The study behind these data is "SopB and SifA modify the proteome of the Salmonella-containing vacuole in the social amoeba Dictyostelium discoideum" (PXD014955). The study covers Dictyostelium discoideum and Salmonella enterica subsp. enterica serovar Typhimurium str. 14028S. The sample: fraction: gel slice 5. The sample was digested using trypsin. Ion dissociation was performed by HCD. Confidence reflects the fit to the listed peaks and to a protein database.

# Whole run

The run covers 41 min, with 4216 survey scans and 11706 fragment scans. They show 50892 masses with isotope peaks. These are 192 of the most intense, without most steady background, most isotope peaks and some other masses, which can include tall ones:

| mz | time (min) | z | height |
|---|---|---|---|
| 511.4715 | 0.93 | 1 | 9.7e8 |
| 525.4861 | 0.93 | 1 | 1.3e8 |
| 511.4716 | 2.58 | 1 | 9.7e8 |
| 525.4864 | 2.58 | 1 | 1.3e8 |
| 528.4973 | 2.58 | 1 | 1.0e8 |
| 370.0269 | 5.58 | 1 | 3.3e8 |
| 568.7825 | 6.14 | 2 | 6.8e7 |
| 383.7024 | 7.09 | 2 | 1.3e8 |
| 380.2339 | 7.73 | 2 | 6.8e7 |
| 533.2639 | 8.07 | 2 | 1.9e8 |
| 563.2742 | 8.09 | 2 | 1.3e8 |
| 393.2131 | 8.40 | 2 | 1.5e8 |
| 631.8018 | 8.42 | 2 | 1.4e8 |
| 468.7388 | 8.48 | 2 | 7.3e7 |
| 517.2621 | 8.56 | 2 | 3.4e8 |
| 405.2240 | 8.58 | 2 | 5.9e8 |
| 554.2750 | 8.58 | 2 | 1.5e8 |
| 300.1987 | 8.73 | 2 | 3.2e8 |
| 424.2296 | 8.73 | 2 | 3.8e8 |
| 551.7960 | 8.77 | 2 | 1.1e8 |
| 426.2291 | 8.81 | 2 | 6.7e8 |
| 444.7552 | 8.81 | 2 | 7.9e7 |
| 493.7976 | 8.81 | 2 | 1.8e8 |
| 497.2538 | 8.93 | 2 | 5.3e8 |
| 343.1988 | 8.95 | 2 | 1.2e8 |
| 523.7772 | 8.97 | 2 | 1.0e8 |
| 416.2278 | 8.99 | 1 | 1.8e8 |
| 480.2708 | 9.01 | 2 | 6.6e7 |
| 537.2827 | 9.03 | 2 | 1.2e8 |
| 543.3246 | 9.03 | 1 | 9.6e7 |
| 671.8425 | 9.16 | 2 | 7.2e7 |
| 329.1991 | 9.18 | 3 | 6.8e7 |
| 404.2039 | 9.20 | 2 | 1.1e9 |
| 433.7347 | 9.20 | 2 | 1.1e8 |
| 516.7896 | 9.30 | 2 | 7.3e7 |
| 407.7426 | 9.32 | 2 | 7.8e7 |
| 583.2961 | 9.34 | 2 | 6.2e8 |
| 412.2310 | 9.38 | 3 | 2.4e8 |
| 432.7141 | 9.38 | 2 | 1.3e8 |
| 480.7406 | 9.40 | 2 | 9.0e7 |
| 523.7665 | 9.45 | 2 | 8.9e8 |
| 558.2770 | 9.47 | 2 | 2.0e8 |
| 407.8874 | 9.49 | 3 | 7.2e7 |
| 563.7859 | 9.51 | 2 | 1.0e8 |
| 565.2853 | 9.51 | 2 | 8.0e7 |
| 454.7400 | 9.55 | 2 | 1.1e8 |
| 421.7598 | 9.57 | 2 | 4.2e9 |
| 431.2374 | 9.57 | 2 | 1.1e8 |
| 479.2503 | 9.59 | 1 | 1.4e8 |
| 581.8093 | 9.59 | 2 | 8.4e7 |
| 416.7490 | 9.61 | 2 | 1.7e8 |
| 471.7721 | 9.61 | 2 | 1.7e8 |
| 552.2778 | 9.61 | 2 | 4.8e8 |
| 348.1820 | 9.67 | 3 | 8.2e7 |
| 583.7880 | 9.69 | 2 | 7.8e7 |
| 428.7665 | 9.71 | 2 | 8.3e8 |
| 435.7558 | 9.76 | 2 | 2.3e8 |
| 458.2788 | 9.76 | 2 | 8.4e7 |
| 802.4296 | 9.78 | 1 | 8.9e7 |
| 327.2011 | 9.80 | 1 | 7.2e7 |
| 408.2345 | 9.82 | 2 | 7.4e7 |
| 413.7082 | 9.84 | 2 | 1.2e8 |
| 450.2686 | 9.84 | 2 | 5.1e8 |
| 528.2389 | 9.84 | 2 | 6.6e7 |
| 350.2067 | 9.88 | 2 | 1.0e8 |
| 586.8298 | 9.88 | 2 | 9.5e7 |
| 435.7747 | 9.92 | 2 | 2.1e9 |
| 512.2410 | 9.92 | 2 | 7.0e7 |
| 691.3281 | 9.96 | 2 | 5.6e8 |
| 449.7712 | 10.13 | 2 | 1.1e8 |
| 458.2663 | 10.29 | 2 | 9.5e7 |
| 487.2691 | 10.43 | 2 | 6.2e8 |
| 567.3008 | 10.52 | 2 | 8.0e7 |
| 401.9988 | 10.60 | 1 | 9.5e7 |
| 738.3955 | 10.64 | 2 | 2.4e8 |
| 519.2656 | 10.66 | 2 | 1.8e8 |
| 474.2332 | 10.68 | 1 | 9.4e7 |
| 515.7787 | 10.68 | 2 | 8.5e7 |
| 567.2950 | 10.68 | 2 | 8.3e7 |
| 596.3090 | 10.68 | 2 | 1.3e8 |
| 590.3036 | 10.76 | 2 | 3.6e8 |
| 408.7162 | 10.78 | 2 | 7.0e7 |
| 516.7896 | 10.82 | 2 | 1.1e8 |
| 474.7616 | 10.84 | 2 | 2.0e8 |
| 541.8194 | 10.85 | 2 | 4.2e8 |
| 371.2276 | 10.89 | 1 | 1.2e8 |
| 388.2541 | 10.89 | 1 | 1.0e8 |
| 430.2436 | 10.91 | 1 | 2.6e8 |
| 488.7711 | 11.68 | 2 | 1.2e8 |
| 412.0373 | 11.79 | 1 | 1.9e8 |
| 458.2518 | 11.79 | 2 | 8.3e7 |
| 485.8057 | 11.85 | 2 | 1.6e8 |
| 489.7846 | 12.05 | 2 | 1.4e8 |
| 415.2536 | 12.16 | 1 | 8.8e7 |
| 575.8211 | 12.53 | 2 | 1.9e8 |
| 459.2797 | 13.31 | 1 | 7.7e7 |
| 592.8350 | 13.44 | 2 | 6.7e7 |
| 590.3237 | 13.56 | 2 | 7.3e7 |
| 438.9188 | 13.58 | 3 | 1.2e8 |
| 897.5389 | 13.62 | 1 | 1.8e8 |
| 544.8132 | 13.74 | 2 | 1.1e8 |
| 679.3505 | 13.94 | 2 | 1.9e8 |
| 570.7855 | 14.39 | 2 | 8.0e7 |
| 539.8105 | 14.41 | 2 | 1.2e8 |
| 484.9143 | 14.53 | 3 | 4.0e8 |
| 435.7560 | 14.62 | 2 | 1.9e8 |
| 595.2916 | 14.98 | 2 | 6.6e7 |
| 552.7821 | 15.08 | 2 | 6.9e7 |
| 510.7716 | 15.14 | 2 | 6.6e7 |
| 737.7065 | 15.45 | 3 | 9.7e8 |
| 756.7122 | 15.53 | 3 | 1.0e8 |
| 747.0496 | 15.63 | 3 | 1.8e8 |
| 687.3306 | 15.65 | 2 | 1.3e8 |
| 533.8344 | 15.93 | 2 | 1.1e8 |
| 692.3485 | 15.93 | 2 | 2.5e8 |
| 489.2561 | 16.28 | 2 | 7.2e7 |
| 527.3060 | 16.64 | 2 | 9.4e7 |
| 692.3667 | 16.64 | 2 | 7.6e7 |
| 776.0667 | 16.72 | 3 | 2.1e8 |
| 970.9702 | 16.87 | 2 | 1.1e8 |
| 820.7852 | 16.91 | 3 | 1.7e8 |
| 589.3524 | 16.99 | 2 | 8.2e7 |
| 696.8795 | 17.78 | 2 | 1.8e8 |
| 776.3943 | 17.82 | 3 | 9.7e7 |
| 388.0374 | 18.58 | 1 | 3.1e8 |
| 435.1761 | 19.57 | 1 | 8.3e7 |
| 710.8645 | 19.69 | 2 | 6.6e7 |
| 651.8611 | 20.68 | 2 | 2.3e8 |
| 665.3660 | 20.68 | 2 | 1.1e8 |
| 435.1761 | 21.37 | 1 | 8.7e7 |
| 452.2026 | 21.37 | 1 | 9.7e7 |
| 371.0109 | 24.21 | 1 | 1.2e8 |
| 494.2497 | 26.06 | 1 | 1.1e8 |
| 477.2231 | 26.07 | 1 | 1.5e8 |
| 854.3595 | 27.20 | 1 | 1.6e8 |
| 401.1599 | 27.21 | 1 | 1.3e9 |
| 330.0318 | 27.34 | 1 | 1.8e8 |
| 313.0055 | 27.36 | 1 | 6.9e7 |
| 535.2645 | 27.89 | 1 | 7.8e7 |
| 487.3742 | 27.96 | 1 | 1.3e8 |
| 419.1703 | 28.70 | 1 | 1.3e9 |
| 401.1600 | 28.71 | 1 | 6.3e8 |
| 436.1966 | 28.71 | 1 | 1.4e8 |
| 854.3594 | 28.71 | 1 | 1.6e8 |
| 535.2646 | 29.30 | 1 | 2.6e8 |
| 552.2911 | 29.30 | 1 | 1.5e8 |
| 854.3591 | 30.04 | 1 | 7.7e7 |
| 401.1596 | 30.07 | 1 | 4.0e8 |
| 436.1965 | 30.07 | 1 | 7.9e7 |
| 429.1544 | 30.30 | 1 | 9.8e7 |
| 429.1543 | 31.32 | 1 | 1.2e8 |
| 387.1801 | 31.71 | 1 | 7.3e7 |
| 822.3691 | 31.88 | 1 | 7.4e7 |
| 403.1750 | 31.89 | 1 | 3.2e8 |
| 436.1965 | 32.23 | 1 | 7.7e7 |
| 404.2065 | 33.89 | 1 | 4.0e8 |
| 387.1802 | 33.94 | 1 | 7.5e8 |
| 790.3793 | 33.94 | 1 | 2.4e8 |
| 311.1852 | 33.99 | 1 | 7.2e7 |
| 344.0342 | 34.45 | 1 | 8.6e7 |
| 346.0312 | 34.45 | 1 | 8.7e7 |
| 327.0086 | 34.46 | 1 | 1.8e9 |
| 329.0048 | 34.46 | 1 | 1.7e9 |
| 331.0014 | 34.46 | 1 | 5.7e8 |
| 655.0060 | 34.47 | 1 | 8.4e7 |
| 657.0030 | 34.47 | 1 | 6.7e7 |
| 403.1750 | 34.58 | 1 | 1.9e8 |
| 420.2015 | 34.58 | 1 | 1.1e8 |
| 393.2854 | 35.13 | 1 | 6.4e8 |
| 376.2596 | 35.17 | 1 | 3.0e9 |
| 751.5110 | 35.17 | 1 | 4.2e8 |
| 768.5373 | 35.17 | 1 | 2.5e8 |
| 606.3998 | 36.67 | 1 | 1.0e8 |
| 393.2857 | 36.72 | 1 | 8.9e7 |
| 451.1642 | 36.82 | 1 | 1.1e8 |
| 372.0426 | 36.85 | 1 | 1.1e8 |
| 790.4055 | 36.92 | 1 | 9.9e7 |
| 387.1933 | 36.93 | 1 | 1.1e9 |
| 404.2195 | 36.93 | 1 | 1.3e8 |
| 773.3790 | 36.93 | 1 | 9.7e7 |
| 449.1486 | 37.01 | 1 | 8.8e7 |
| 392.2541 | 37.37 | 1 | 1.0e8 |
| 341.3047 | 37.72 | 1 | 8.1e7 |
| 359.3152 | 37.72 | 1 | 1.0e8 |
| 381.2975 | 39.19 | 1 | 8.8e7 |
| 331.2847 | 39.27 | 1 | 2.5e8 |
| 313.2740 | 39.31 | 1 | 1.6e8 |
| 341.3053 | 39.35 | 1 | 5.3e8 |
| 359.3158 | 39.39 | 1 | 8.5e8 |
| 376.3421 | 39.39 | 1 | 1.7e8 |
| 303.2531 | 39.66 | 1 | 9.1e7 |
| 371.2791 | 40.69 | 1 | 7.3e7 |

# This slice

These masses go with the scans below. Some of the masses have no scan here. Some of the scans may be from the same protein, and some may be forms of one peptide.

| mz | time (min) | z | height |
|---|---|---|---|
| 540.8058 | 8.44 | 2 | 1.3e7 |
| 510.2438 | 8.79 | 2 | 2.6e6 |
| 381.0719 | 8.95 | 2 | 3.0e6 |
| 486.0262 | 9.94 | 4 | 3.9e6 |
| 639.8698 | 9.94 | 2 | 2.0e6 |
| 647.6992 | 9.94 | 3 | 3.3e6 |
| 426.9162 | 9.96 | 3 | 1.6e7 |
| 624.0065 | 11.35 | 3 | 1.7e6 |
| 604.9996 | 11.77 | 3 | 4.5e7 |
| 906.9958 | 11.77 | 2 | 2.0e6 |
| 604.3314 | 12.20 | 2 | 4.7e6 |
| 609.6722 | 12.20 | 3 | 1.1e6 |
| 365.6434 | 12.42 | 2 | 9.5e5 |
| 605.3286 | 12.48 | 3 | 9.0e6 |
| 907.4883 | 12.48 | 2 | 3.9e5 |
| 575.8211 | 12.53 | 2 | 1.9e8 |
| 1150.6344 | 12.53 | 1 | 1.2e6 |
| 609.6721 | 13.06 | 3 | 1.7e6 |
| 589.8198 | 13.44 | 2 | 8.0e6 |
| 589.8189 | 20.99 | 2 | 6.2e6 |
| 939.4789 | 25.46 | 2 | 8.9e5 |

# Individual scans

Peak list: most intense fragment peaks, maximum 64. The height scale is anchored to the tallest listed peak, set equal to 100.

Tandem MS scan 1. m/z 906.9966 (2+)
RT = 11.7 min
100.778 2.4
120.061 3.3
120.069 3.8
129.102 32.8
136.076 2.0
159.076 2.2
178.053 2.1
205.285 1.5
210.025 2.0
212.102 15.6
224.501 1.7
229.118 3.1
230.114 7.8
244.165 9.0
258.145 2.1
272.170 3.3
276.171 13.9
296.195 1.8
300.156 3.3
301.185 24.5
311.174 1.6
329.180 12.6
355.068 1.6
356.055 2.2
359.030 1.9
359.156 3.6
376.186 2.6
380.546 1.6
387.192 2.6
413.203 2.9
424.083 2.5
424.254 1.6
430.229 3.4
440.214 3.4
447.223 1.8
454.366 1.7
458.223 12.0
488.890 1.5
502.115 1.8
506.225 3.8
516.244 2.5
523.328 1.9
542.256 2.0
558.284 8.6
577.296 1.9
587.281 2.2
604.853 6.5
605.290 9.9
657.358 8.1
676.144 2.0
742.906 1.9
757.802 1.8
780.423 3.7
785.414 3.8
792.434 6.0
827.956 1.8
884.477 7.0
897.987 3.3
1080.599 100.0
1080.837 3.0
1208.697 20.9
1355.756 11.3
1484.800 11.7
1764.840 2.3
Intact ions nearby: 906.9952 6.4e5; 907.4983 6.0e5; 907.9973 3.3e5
Candidate sequences:
1. ASAVEFKPVVQVQEGPK | firm
Source protein: Coronin-A (corA, P27133)
Fragment ions: 244.165 -> y2, 301.185 -> y3, 430.229 -> y4, 558.284 -> y5, 657.358 -> y6, 785.414 -> y7, 884.477 -> y8, 1080.599 -> y10, 1208.697 -> y11, 604.853 -> y11++, 1355.756 -> y12, 1484.800 -> y13, 742.906 -> y13++, 792.434 -> y14++, 827.956 -> y15++, 159.076 -> b2, 230.114 -> b3, 329.180 -> b4, 458.223 -> b5, 605.290 -> b6, 129.102 -> y1-H2O, 413.203 -> y4-NH3, 212.102 -> b3-H2O, 311.174 -> b4-H2O, 440.214 -> b5-H2O, 587.281 -> b6-H2O, 577.296 -> a6, 897.987 -> precursor-H2O++, 229.118 -> int. VE, 258.145 -> int. SAV, 276.171 -> int. FK, 296.195 -> int. PVV, 300.156 -> int. AVE, 376.186 -> int. VEF, 424.254 -> int. PVVQ, 447.223 -> int. AVEF

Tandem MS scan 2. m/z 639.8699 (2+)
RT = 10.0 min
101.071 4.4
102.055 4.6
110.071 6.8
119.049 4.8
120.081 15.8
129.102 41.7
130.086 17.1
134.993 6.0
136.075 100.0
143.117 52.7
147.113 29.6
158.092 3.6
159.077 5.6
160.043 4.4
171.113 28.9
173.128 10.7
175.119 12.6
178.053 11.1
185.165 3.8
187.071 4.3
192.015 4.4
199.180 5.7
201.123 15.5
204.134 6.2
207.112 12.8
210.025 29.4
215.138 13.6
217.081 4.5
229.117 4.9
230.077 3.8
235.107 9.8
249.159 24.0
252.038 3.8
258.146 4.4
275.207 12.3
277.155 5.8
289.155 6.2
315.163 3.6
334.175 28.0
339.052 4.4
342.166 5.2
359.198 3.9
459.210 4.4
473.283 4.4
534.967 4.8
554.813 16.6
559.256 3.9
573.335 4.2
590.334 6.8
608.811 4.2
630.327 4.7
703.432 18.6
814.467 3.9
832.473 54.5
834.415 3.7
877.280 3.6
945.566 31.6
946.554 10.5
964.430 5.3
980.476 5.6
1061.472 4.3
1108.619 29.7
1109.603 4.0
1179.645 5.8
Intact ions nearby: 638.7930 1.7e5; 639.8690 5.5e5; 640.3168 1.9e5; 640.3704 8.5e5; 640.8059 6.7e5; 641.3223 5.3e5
Candidate sequences:
1. VAYLESEIVKK | firm
Source protein: Coronin-A (corA, P27133)
Fragment ions: 147.113 -> y1, 275.207 -> y2, 703.432 -> y6, 832.473 -> y7, 945.566 -> y8, 473.283 -> y8++, 1108.619 -> y9, 554.813 -> y9++, 1179.645 -> y10, 590.334 -> y10++, 171.113 -> b2, 334.175 -> b3, 129.102 -> y1-H2O, 130.086 -> y1-NH3, 814.467 -> y7-H2O, 143.117 -> a2, 207.112 -> int. AY-CO, 217.081 -> int. ES, 235.107 -> int. AY, 249.159 -> int. YL-CO, 277.155 -> int. YL, 459.210 -> int. LESE, 102.055 -> immonium E, 136.075 -> immonium Y

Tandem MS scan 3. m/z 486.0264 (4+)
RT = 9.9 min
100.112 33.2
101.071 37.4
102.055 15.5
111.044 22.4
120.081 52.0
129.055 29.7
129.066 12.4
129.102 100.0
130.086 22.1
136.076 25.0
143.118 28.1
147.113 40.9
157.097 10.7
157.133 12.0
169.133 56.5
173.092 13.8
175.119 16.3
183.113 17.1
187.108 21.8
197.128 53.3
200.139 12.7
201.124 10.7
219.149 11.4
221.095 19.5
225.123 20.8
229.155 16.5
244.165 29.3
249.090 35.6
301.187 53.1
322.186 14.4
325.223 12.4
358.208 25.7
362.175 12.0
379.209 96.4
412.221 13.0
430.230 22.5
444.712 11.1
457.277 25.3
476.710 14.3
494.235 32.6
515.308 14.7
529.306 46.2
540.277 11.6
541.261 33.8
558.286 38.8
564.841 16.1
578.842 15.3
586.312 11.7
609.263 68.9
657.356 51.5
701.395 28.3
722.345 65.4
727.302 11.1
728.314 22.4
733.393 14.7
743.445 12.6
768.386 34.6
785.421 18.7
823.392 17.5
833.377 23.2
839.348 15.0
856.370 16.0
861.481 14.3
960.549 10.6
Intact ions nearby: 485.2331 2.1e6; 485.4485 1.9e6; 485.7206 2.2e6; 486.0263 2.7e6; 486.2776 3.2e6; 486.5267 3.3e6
Against scan 1, this peptide measures about 128.10 Da heavier. Shared peaks include that scan's y2, y3, y4, y5, y6 and y7. Shifted by that mass: that scan's b3 to 358.208 (b4 here), b4 to 457.277 (b5 here), b6 to 733.393 (b7 here).
Candidate sequences:
1. KASAVEFKPVVQVQEGPK | firm
Source protein: Coronin-A (corA, P27133)
Fragment ions: 147.113 -> y1, 244.165 -> y2, 301.187 -> y3, 430.230 -> y4, 558.286 -> y5, 657.356 -> y6, 785.421 -> y7, 200.139 -> b2, 358.208 -> b4, 457.277 -> b5, 733.393 -> b7, 861.481 -> b8, 529.306 -> b10++, 578.842 -> b11++, 129.102 -> y1-H2O, 130.086 -> y1-NH3, 412.221 -> y4-H2O, 540.277 -> y5-H2O, 541.261 -> y5-NH3, 768.386 -> y7-NH3, 183.113 -> b2-NH3, 325.223 -> int. KPV, 101.071 -> immonium Q, 102.055 -> immonium E, 120.081 -> immonium F

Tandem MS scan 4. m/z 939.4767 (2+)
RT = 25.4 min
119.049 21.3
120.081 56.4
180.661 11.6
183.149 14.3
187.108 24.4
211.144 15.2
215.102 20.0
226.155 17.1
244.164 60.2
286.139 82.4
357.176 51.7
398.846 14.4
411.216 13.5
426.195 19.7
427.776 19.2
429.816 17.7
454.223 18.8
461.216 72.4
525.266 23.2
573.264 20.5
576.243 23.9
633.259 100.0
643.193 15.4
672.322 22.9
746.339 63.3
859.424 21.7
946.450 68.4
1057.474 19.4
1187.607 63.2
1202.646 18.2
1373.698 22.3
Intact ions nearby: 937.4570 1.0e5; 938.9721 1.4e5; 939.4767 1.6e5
Candidate sequences: unidentified

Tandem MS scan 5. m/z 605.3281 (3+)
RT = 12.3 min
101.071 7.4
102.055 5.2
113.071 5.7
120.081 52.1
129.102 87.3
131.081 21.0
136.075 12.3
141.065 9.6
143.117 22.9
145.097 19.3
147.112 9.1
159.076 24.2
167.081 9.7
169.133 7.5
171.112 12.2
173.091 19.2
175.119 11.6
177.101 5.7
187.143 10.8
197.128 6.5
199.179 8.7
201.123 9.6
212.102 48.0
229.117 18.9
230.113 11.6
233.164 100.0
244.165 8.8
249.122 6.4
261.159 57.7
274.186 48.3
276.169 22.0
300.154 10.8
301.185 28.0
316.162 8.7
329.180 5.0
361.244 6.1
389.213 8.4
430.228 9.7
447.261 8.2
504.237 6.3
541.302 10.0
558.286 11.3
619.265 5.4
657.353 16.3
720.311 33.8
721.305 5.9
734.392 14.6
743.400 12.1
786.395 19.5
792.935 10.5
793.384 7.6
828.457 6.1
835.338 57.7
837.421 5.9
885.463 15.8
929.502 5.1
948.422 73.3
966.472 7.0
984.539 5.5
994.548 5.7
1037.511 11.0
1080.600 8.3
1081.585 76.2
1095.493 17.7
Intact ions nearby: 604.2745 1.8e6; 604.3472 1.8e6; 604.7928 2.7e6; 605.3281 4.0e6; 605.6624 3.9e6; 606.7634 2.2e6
Relative to scan 1, the neutral mass is about 0.98 Da heavier. Recurring here: that scan's b2, b3, b4, y2, y3, y4, y5 and y6. Moved by the same mass, divided by the ion's charge: scan 1's y7 to 786.395, y8 to 885.463, y10 to 1081.585, y13++ to 743.400, y14++ to 792.935.
Candidate sequences:
1. ASAVEFKPVVQ(deam)VQEGPK | firm
Source protein: Coronin-A (corA, P27133)
Fragment ions: 147.112 -> y1, 244.165 -> y2, 301.185 -> y3, 430.228 -> y4, 558.286 -> y5, 657.353 -> y6, 786.395 -> y7, 885.463 -> y8, 984.539 -> y9, 1081.585 -> y10, 743.400 -> y13++, 792.935 -> y14++, 828.457 -> y15++, 159.076 -> b2, 230.113 -> b3, 329.180 -> b4, 929.502 -> b9, 129.102 -> y1-H2O, 734.392 -> y13-H2O++, 141.065 -> b2-H2O, 212.102 -> b3-H2O, 131.081 -> a2, 300.154 -> int. AVE, 101.071 -> immonium Q, 102.055 -> immonium E, 120.081 -> immonium F

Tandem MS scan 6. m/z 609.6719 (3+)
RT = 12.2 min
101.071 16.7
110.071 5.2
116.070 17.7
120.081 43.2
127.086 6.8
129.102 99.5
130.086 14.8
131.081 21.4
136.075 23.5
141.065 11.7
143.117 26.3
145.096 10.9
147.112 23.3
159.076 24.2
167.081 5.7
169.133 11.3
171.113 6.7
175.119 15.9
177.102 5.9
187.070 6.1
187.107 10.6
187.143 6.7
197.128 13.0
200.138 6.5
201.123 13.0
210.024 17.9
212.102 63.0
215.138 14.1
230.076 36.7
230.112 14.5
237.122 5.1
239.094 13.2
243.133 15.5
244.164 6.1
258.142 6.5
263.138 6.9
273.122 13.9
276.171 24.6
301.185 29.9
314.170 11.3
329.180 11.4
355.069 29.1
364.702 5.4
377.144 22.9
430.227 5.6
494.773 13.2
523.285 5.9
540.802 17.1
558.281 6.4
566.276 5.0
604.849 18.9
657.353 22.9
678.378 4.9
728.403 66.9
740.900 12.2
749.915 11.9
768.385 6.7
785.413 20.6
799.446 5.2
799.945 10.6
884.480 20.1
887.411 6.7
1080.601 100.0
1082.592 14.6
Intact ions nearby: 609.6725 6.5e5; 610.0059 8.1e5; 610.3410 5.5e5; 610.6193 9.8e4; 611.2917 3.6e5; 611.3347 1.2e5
Compared with scan 1, this peptide measures about 14.02 Da heavier. The peaks in common include scan 1's y3, y4, y5, y6, y7, y8, y10 and y11++. Shifted by that mass, divided by the ion's charge: that scan's y13++ to 749.915, y14++ to 799.446.
Candidate sequences:
1. ASAVE(me)FKPVVQVQEGPK | good
Source protein: Coronin-A (corA, P27133)
Fragment ions: 147.112 -> y1, 244.164 -> y2, 301.185 -> y3, 430.227 -> y4, 558.281 -> y5, 657.353 -> y6, 785.413 -> y7, 884.480 -> y8, 1080.601 -> y10, 540.802 -> y10++, 604.849 -> y11++, 678.378 -> y12++, 749.915 -> y13++, 799.446 -> y14++, 159.076 -> b2, 230.112 -> b3, 329.180 -> b4, 129.102 -> y1-H2O, 130.086 -> y1-NH3, 768.385 -> y7-NH3, 740.900 -> y13-H2O++, 141.065 -> b2-H2O, 212.102 -> b3-H2O, 131.081 -> a2, 143.117 -> int. AV-CO, 169.133 -> int. PV-CO, 171.113 -> int. AV, 187.070 -> int. EG, 197.128 -> int. PV, 215.138 -> int. VE(me)-CO, 243.133 -> int. VE(me), 258.142 -> int. SAV, 276.171 -> int. FK, 314.170 -> int. AVE(me), 101.071 -> immonium Q, 120.081 -> immonium F

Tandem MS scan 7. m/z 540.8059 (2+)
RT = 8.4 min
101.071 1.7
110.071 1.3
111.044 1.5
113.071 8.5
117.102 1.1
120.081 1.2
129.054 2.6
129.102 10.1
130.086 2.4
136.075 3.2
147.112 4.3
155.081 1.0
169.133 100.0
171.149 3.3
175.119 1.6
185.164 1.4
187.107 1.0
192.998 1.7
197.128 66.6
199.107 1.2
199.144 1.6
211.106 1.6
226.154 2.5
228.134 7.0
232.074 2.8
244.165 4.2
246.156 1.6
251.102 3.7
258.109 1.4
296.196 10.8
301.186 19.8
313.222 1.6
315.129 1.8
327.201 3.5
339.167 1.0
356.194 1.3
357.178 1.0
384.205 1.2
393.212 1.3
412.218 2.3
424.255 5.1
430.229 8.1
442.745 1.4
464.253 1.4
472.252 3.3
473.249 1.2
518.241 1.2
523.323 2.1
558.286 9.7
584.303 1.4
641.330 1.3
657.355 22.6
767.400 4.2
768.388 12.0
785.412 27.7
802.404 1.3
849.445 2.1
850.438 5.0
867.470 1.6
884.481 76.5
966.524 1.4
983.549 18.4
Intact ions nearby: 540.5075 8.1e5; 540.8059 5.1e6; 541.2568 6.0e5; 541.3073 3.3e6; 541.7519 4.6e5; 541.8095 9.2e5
Relative to scan 1, this peptide measures about 732.38 Da lighter. Recurring here: scan 1's y2, y3, y4, y5, y6, y7 and y8.
Candidate sequences:
1. PVVQVQEGPK | firm
Source protein: Coronin-A (corA, P27133)
Fragment ions: 147.112 -> y1, 244.165 -> y2, 301.186 -> y3, 430.229 -> y4, 558.286 -> y5, 657.355 -> y6, 785.412 -> y7, 393.212 -> y7++, 884.481 -> y8, 442.745 -> y8++, 983.549 -> y9, 197.128 -> b2, 296.196 -> b3, 424.255 -> b4, 523.323 -> b5, 129.102 -> y1-H2O, 130.086 -> y1-NH3, 226.154 -> y2-H2O, 412.218 -> y4-H2O, 767.400 -> y7-H2O, 768.388 -> y7-NH3, 384.205 -> y7-H2O++, 966.524 -> y9-NH3, 169.133 -> a2, 155.081 -> int. GP, 171.149 -> int. VV-CO, 199.144 -> int. VV, 228.134 -> int. VQ, 258.109 -> int. QE, 315.129 -> int. QEG, 327.201 -> int. VVQ, 339.167 -> int. VQE-H2O, 356.194 -> int. QVQ, 357.178 -> int. VQE, 101.071 -> immonium Q

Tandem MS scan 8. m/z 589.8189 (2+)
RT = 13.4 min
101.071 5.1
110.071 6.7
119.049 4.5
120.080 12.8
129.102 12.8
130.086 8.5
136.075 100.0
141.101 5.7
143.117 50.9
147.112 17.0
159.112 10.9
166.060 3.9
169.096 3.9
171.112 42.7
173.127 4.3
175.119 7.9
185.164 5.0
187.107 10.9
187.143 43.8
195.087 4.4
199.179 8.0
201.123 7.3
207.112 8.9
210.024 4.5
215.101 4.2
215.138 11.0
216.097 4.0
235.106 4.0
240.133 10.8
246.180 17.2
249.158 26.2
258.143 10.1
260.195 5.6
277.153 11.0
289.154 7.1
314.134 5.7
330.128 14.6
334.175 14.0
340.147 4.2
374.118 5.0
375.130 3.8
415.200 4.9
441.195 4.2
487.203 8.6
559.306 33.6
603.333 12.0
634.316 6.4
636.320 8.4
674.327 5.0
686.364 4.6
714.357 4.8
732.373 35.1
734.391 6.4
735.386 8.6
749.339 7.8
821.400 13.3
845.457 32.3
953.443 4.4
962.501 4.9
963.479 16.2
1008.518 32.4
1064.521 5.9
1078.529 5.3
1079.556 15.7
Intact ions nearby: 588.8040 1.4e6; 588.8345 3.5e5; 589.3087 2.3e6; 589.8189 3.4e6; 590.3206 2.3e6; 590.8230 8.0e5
Against scan 2, the neutral mass is about 100.10 Da lighter. Recurring here: scan 2's b2, b3 and y1. Moved by the same mass: scan 2's y6 to 603.333 (y5 here), y7 to 732.373 (y6 here), y8 to 845.457 (y7 here), y9 to 1008.518 (y8 here), y10 to 1079.556 (y9 here).
Candidate sequences:
1. VAYLES(fo)EIVK | good
Source protein: Coronin-A (corA, P27133)
Fragment ions: 147.112 -> y1, 246.180 -> y2, 603.333 -> y5, 732.373 -> y6, 845.457 -> y7, 1008.518 -> y8, 1079.556 -> y9, 171.112 -> b2, 334.175 -> b3, 129.102 -> y1-H2O, 130.086 -> y1-NH3, 714.357 -> y6-H2O, 143.117 -> a2, 207.112 -> int. AY-CO, 235.106 -> int. AY, 249.158 -> int. YL-CO, 277.153 -> int. YL, 374.118 -> int. ES(fo)E, 487.203 -> int. LES(fo)E, 136.075 -> immonium Y

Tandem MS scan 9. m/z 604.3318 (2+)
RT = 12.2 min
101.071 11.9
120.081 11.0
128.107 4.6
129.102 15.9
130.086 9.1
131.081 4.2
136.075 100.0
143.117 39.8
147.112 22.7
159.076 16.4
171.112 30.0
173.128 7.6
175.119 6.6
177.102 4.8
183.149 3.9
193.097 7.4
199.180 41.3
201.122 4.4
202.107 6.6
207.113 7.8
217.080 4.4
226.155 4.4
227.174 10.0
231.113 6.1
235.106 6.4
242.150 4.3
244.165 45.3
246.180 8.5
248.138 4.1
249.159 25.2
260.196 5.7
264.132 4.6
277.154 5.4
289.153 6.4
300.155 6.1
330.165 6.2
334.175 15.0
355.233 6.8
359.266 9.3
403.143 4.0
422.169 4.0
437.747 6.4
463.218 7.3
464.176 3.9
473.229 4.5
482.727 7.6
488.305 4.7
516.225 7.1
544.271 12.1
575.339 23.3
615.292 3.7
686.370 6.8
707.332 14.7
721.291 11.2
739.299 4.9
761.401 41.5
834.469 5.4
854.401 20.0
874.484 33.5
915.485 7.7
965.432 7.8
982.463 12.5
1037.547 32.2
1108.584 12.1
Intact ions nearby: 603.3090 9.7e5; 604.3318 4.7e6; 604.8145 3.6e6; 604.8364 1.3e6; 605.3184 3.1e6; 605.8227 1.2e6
Relative to scan 8, the neutral mass is about 29.03 Da heavier. Recurring here: scan 8's b2, b3, y1 and y2. Shifted by that mass: that scan's y6 to 761.401, y7 to 874.484, y8 to 1037.547, y9 to 1108.584.
Candidate sequences:
1. VAYLE(cam)SEIVK | good
Source protein: Coronin-A (corA, P27133)
Fragment ions: 147.112 -> y1, 246.180 -> y2, 359.266 -> y3, 488.305 -> y4, 575.339 -> y5, 761.401 -> y6, 874.484 -> y7, 437.747 -> y7++, 1037.547 -> y8, 1108.584 -> y9, 171.112 -> b2, 334.175 -> b3, 129.102 -> y1-H2O, 130.086 -> y1-NH3, 143.117 -> a2, 207.113 -> int. AY-CO, 217.080 -> int. SE, 235.106 -> int. AY, 249.159 -> int. YL-CO, 277.154 -> int. YL, 300.155 -> int. LE(cam), 330.165 -> int. SEI, 403.143 -> int. E(cam)SE, 463.218 -> int. YLE(cam), 516.225 -> int. LE(cam)SE, 136.075 -> immonium Y

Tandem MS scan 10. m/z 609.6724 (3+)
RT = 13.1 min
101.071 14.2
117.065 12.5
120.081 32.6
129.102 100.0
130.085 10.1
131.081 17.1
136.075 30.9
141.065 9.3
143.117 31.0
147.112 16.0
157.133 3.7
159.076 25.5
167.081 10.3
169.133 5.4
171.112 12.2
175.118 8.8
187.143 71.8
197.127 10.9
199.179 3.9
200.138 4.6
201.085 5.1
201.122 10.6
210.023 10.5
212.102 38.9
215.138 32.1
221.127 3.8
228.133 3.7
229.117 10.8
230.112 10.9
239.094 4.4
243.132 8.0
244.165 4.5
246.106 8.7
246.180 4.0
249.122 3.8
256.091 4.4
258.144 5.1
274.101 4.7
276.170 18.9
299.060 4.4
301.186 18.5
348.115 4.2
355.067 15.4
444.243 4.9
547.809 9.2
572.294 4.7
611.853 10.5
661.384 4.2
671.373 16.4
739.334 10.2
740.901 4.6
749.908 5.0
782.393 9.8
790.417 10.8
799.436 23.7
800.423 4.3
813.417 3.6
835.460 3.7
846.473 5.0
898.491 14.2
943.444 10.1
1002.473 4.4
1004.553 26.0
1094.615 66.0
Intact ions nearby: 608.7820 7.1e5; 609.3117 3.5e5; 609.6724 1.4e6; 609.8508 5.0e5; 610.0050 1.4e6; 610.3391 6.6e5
Same precursor as scan 6. A modification may sit on another residue here, which would move the fragments between the two sites. Recurring here: scan 6's b2, b3, y1, y2, y3 and y13++.
Candidate sequences:
1. ASAVEFKPVVQVQE(me)GPK | good
Source protein: Coronin-A (corA, P27133)
Fragment ions: 147.112 -> y1, 244.165 -> y2, 301.186 -> y3, 444.243 -> y4, 572.294 -> y5, 671.373 -> y6, 799.436 -> y7, 898.491 -> y8, 1094.615 -> y10, 547.809 -> y10++, 611.853 -> y11++, 749.908 -> y13++, 159.076 -> b2, 230.112 -> b3, 129.102 -> y1-H2O, 130.085 -> y1-NH3, 782.393 -> y7-NH3, 740.901 -> y13-H2O++, 141.065 -> b2-H2O, 212.102 -> b3-H2O, 813.417 -> b8-NH3, 131.081 -> a2, 258.144 -> int. SAV, 101.071 -> immonium Q, 120.081 -> immonium F

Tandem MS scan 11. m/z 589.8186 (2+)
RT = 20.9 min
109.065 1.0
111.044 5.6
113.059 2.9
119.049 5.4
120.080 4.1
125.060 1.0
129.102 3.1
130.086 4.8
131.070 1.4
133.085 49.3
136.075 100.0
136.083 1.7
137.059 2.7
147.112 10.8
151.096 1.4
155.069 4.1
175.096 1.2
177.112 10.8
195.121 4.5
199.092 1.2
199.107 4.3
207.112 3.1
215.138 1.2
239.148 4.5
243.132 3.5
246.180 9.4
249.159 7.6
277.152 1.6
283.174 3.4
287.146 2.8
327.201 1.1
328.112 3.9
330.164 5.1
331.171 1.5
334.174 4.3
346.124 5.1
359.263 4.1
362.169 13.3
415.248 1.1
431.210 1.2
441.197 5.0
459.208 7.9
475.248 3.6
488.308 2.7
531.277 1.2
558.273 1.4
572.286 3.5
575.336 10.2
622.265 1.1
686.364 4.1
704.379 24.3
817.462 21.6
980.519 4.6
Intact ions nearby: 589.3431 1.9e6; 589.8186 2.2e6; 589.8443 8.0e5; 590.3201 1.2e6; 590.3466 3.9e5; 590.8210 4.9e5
Against scan 9, this peptide measures about 29.03 Da lighter. The peaks in common include scan 9's y1, y2, y3, y4 and y5.
Candidate sequences:
1. (fo)-VAYLESEIVK | good
Source protein: Coronin-A (corA, P27133)
Fragment ions: 147.112 -> y1, 246.180 -> y2, 359.263 -> y3, 488.308 -> y4, 575.336 -> y5, 704.379 -> y6, 817.462 -> y7, 980.519 -> y8, 199.107 -> b2, 362.169 -> b3, 475.248 -> b4, 129.102 -> y1-H2O, 130.086 -> y1-NH3, 686.364 -> y6-H2O, 334.174 -> a3, 215.138 -> int. LE-CO, 243.132 -> int. LE, 249.159 -> int. YL-CO, 277.152 -> int. YL, 328.112 -> int. ESE-H2O, 330.164 -> int. LES, 346.124 -> int. ESE, 459.208 -> int. LESE, 136.075 -> immonium Y

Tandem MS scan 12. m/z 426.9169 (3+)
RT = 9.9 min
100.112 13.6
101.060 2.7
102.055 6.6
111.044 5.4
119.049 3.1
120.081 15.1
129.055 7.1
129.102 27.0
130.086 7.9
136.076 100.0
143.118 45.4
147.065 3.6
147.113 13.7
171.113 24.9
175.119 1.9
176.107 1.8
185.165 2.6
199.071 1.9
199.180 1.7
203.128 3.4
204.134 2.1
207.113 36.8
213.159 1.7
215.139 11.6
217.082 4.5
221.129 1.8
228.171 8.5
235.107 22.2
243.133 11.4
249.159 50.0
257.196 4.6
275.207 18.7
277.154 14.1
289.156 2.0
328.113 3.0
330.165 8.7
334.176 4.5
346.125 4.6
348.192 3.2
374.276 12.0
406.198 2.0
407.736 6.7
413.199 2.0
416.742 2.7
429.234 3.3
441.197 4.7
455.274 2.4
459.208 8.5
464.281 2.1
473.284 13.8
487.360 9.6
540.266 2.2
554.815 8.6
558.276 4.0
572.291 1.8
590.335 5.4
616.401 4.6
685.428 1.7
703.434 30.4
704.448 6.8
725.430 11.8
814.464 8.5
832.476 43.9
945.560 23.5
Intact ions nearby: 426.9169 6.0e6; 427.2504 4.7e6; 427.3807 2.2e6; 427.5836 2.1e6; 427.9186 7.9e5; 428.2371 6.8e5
The same neutral mass as scan 2, in a different charge state and at about the same time. Recurring here: that scan's y1, y2, y6, y7, y8, y8++, y9++ and y10++.
Candidate sequences:
1. VAYLESEIVKK | firm
Source protein: Coronin-A (corA, P27133)
Fragment ions: 147.113 -> y1, 275.207 -> y2, 374.276 -> y3, 487.360 -> y4, 616.401 -> y5, 703.434 -> y6, 832.476 -> y7, 416.742 -> y7++, 945.560 -> y8, 473.284 -> y8++, 554.815 -> y9++, 590.335 -> y10++, 171.113 -> b2, 334.176 -> b3, 129.102 -> y1-H2O, 130.086 -> y1-NH3, 257.196 -> y2-H2O, 685.428 -> y6-H2O, 814.464 -> y7-H2O, 407.736 -> y7-H2O++, 464.281 -> y8-H2O++, 143.118 -> a2, 185.165 -> int. IV-CO, 199.071 -> int. ES-H2O, 207.113 -> int. AY-CO, 213.159 -> int. IV, 215.139 -> int. LE-CO, 217.082 -> int. ES, 228.171 -> int. VK, 235.107 -> int. AY, 243.133 -> int. LE, 249.159 -> int. YL-CO, 277.154 -> int. YL, 328.113 -> int. ESE-H2O, 330.165 -> int. LES, 346.125 -> int. ESE, 348.192 -> int. AYL, 406.198 -> int. YLE, 429.234 -> int. SEIV, 459.208 -> int. LESE, 102.055 -> immonium E, 136.076 -> immonium Y

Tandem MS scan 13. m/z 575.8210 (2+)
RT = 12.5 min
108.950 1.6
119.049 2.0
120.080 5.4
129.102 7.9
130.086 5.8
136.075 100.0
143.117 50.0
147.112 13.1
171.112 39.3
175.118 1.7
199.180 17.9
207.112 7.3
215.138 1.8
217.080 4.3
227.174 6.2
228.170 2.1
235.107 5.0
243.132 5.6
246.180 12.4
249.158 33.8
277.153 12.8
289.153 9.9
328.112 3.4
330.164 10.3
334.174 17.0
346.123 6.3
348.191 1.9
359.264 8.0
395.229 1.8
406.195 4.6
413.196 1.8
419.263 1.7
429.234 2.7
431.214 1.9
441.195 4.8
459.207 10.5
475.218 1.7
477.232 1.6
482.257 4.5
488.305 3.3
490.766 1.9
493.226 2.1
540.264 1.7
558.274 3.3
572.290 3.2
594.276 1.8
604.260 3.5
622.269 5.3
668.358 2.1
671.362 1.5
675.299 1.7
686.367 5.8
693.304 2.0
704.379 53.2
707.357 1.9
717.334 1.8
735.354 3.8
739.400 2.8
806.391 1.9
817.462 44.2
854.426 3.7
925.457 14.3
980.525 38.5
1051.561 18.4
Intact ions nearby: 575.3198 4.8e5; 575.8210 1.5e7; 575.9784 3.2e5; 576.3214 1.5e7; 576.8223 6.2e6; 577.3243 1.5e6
Relative to scan 9, the neutral mass is about 57.02 Da lighter. Shared peaks include scan 9's b2, b3, y1, y2, y3 and y4. Shifted by that mass: scan 9's y6 to 704.379, y7 to 817.462, y8 to 980.525, y9 to 1051.561.
Candidate sequences:
1. VAYLESEIVK | firm
Source protein: Coronin-A (corA, P27133)
Fragment ions: 147.112 -> y1, 246.180 -> y2, 359.264 -> y3, 488.305 -> y4, 704.379 -> y6, 817.462 -> y7, 980.525 -> y8, 490.766 -> y8++, 1051.561 -> y9, 171.112 -> b2, 334.174 -> b3, 129.102 -> y1-H2O, 130.086 -> y1-NH3, 228.170 -> y2-H2O, 686.367 -> y6-H2O, 482.257 -> y8-NH3++, 143.117 -> a2, 207.112 -> int. AY-CO, 215.138 -> int. LE-CO, 217.080 -> int. ES, 235.107 -> int. AY, 243.132 -> int. LE, 249.158 -> int. YL-CO, 277.153 -> int. YL, 328.112 -> int. ESE-H2O, 330.164 -> int. LES, 346.123 -> int. ESE, 348.191 -> int. AYL, 406.195 -> int. YLE, 429.234 -> int. SEIV, 459.207 -> int. LESE, 477.232 -> int. AYLE, 493.226 -> int. YLES, 136.075 -> immonium Y

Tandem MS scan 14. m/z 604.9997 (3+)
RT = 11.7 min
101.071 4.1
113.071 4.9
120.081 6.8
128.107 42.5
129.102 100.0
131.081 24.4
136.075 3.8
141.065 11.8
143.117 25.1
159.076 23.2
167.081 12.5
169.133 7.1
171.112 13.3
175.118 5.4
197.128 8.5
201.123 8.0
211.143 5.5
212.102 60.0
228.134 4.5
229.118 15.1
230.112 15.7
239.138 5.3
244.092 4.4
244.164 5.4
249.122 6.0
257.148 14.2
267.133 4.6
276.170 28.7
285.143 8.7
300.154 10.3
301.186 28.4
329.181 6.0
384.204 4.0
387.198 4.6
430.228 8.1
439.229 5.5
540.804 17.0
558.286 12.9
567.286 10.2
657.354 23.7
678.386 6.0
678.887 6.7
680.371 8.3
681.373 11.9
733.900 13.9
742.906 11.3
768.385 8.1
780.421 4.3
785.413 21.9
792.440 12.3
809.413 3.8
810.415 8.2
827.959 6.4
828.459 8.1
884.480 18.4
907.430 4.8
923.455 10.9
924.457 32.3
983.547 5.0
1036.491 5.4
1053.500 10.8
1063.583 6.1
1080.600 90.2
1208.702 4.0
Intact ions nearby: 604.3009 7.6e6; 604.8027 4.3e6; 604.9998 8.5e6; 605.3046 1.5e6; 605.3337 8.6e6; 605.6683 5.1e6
The same neutral mass as scan 1, at another charge and at about the same time. The peaks in common include scan 1's y6, y7, y8, y10, y11, y13++, y14++ and y15++.
Candidate sequences:
1. ASAVEFKPVVQVQEGPK | firm
Source protein: Coronin-A (corA, P27133)
Fragment ions: 244.164 -> y2, 301.186 -> y3, 430.228 -> y4, 558.286 -> y5, 657.354 -> y6, 785.413 -> y7, 884.480 -> y8, 983.547 -> y9, 1080.600 -> y10, 540.804 -> y10++, 1208.702 -> y11, 678.386 -> y12++, 742.906 -> y13++, 792.440 -> y14++, 827.959 -> y15++, 159.076 -> b2, 230.112 -> b3, 329.181 -> b4, 129.102 -> y1-H2O, 768.385 -> y7-NH3, 384.204 -> y7-H2O++, 1063.583 -> y10-NH3, 733.900 -> y13-H2O++, 141.065 -> b2-H2O, 212.102 -> b3-H2O, 131.081 -> a2, 143.117 -> int. AV-CO, 169.133 -> int. PV-CO, 171.112 -> int. AV, 197.128 -> int. PV, 201.123 -> int. VE-CO, 228.134 -> int. VQ, 229.118 -> int. VE, 276.170 -> int. FK, 300.154 -> int. AVE, 101.071 -> immonium Q, 120.081 -> immonium F, 678.887 -> y12++ isotope, 828.459 -> y15++ isotope

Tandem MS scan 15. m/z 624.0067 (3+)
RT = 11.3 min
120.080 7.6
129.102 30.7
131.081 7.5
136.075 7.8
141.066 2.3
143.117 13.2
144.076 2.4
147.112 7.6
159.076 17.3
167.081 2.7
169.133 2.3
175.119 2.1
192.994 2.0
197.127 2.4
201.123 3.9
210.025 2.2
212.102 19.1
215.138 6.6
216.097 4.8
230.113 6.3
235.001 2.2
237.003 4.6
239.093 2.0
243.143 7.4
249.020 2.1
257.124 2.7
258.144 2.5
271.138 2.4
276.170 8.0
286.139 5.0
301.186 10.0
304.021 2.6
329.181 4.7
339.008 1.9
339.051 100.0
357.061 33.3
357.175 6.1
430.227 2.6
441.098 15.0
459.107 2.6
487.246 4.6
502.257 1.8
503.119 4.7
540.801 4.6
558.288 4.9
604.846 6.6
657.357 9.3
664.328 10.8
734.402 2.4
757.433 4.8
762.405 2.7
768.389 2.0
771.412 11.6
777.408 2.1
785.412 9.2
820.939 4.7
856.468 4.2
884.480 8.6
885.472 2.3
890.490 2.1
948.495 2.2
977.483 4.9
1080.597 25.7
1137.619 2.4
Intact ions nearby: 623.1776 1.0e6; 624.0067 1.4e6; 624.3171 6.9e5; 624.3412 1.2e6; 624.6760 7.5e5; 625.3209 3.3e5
Compared with scan 1, this peptide measures about 57.02 Da heavier. Shared peaks include scan 1's y3, y4, y5, y6, y7, y8, y10 and y11++. Moved by the same mass, divided by the ion's charge: scan 1's y13++ to 771.412, y14++ to 820.939, y15++ to 856.468.
Candidate sequences:
1. ASAVE(cam)FKPVVQVQEGPK | fair
2. ASAVEFK(cam)PVVQVQEGPK | speculative
Positional isomers that this scan does not fully resolve.
Source protein: Coronin-A (corA, P27133), if the peptide is right
Fragment ions, assuming the first: 147.112 -> y1, 301.186 -> y3, 430.227 -> y4, 558.288 -> y5, 657.357 -> y6, 785.412 -> y7, 884.480 -> y8, 1080.597 -> y10, 540.801 -> y10++, 604.846 -> y11++, 771.412 -> y13++, 820.939 -> y14++, 856.468 -> y15++, 159.076 -> b2, 230.113 -> b3, 329.181 -> b4, 129.102 -> y1-H2O, 271.138 -> y5-NH3++, 768.389 -> y7-NH3, 762.405 -> y13-H2O++, 141.066 -> b2-H2O, 212.102 -> b3-H2O, 131.081 -> a2, 258.144 -> int. SAV, 357.175 -> int. AVE(cam), 120.080 -> immonium F

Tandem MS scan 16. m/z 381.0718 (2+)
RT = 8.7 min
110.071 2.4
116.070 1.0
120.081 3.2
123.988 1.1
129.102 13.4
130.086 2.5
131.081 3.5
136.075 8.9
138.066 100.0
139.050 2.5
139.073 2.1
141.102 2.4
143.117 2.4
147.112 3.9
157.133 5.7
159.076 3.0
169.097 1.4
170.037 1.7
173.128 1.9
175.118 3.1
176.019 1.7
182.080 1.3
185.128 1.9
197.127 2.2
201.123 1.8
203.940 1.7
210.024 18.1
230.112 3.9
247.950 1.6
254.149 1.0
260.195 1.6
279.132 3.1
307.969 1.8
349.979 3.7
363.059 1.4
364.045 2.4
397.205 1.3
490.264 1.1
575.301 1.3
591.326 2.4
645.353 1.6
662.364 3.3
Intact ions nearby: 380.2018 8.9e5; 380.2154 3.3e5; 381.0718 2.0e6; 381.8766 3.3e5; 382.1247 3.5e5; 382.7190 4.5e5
Candidate sequences: unidentified

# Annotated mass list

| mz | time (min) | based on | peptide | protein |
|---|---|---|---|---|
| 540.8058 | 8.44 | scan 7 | PVVQVQEGPK | corA |
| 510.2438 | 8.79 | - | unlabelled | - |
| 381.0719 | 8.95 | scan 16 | unlabelled | - |
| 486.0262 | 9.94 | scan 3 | KASAVEFKPVVQVQEGPK | corA |
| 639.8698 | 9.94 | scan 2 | VAYLESEIVKK | corA |
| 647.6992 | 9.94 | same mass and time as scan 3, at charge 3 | KASAVEFKPVVQVQEGPK | corA |
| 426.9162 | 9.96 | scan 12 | VAYLESEIVKK | corA |
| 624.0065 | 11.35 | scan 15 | ASAVE(cam)FKPVVQVQEGPK (uncertain) | corA, if the peptide is right |
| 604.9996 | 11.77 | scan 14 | ASAVEFKPVVQVQEGPK | corA |
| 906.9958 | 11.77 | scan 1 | ASAVEFKPVVQVQEGPK | corA |
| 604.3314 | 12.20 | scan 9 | VAYLE(cam)SEIVK | corA |
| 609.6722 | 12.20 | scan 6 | ASAVE(me)FKPVVQVQEGPK | corA |
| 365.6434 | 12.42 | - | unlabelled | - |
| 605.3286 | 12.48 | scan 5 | ASAVEFKPVVQ(deam)VQEGPK | corA |
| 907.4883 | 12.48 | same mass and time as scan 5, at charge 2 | ASAVEFKPVVQ(deam)VQEGPK | corA |
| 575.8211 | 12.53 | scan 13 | VAYLESEIVK | corA |
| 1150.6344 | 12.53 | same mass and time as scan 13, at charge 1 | VAYLESEIVK | corA |
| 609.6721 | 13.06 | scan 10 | ASAVEFKPVVQVQE(me)GPK | corA |
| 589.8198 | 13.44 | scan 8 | VAYLES(fo)EIVK | corA |
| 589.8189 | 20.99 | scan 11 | (fo)-VAYLESEIVK | corA |
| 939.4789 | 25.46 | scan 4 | unlabelled | - |

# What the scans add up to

- Scans 1, 2, 3, 5, 6, 7, 8, 9, 10, 11, 12, 13 and 14: 5 peptides of Coronin-A (corA, P27133). These scans cover residues 393-410 and 426-436 of its 445 residues. Scan 15 may belong here too.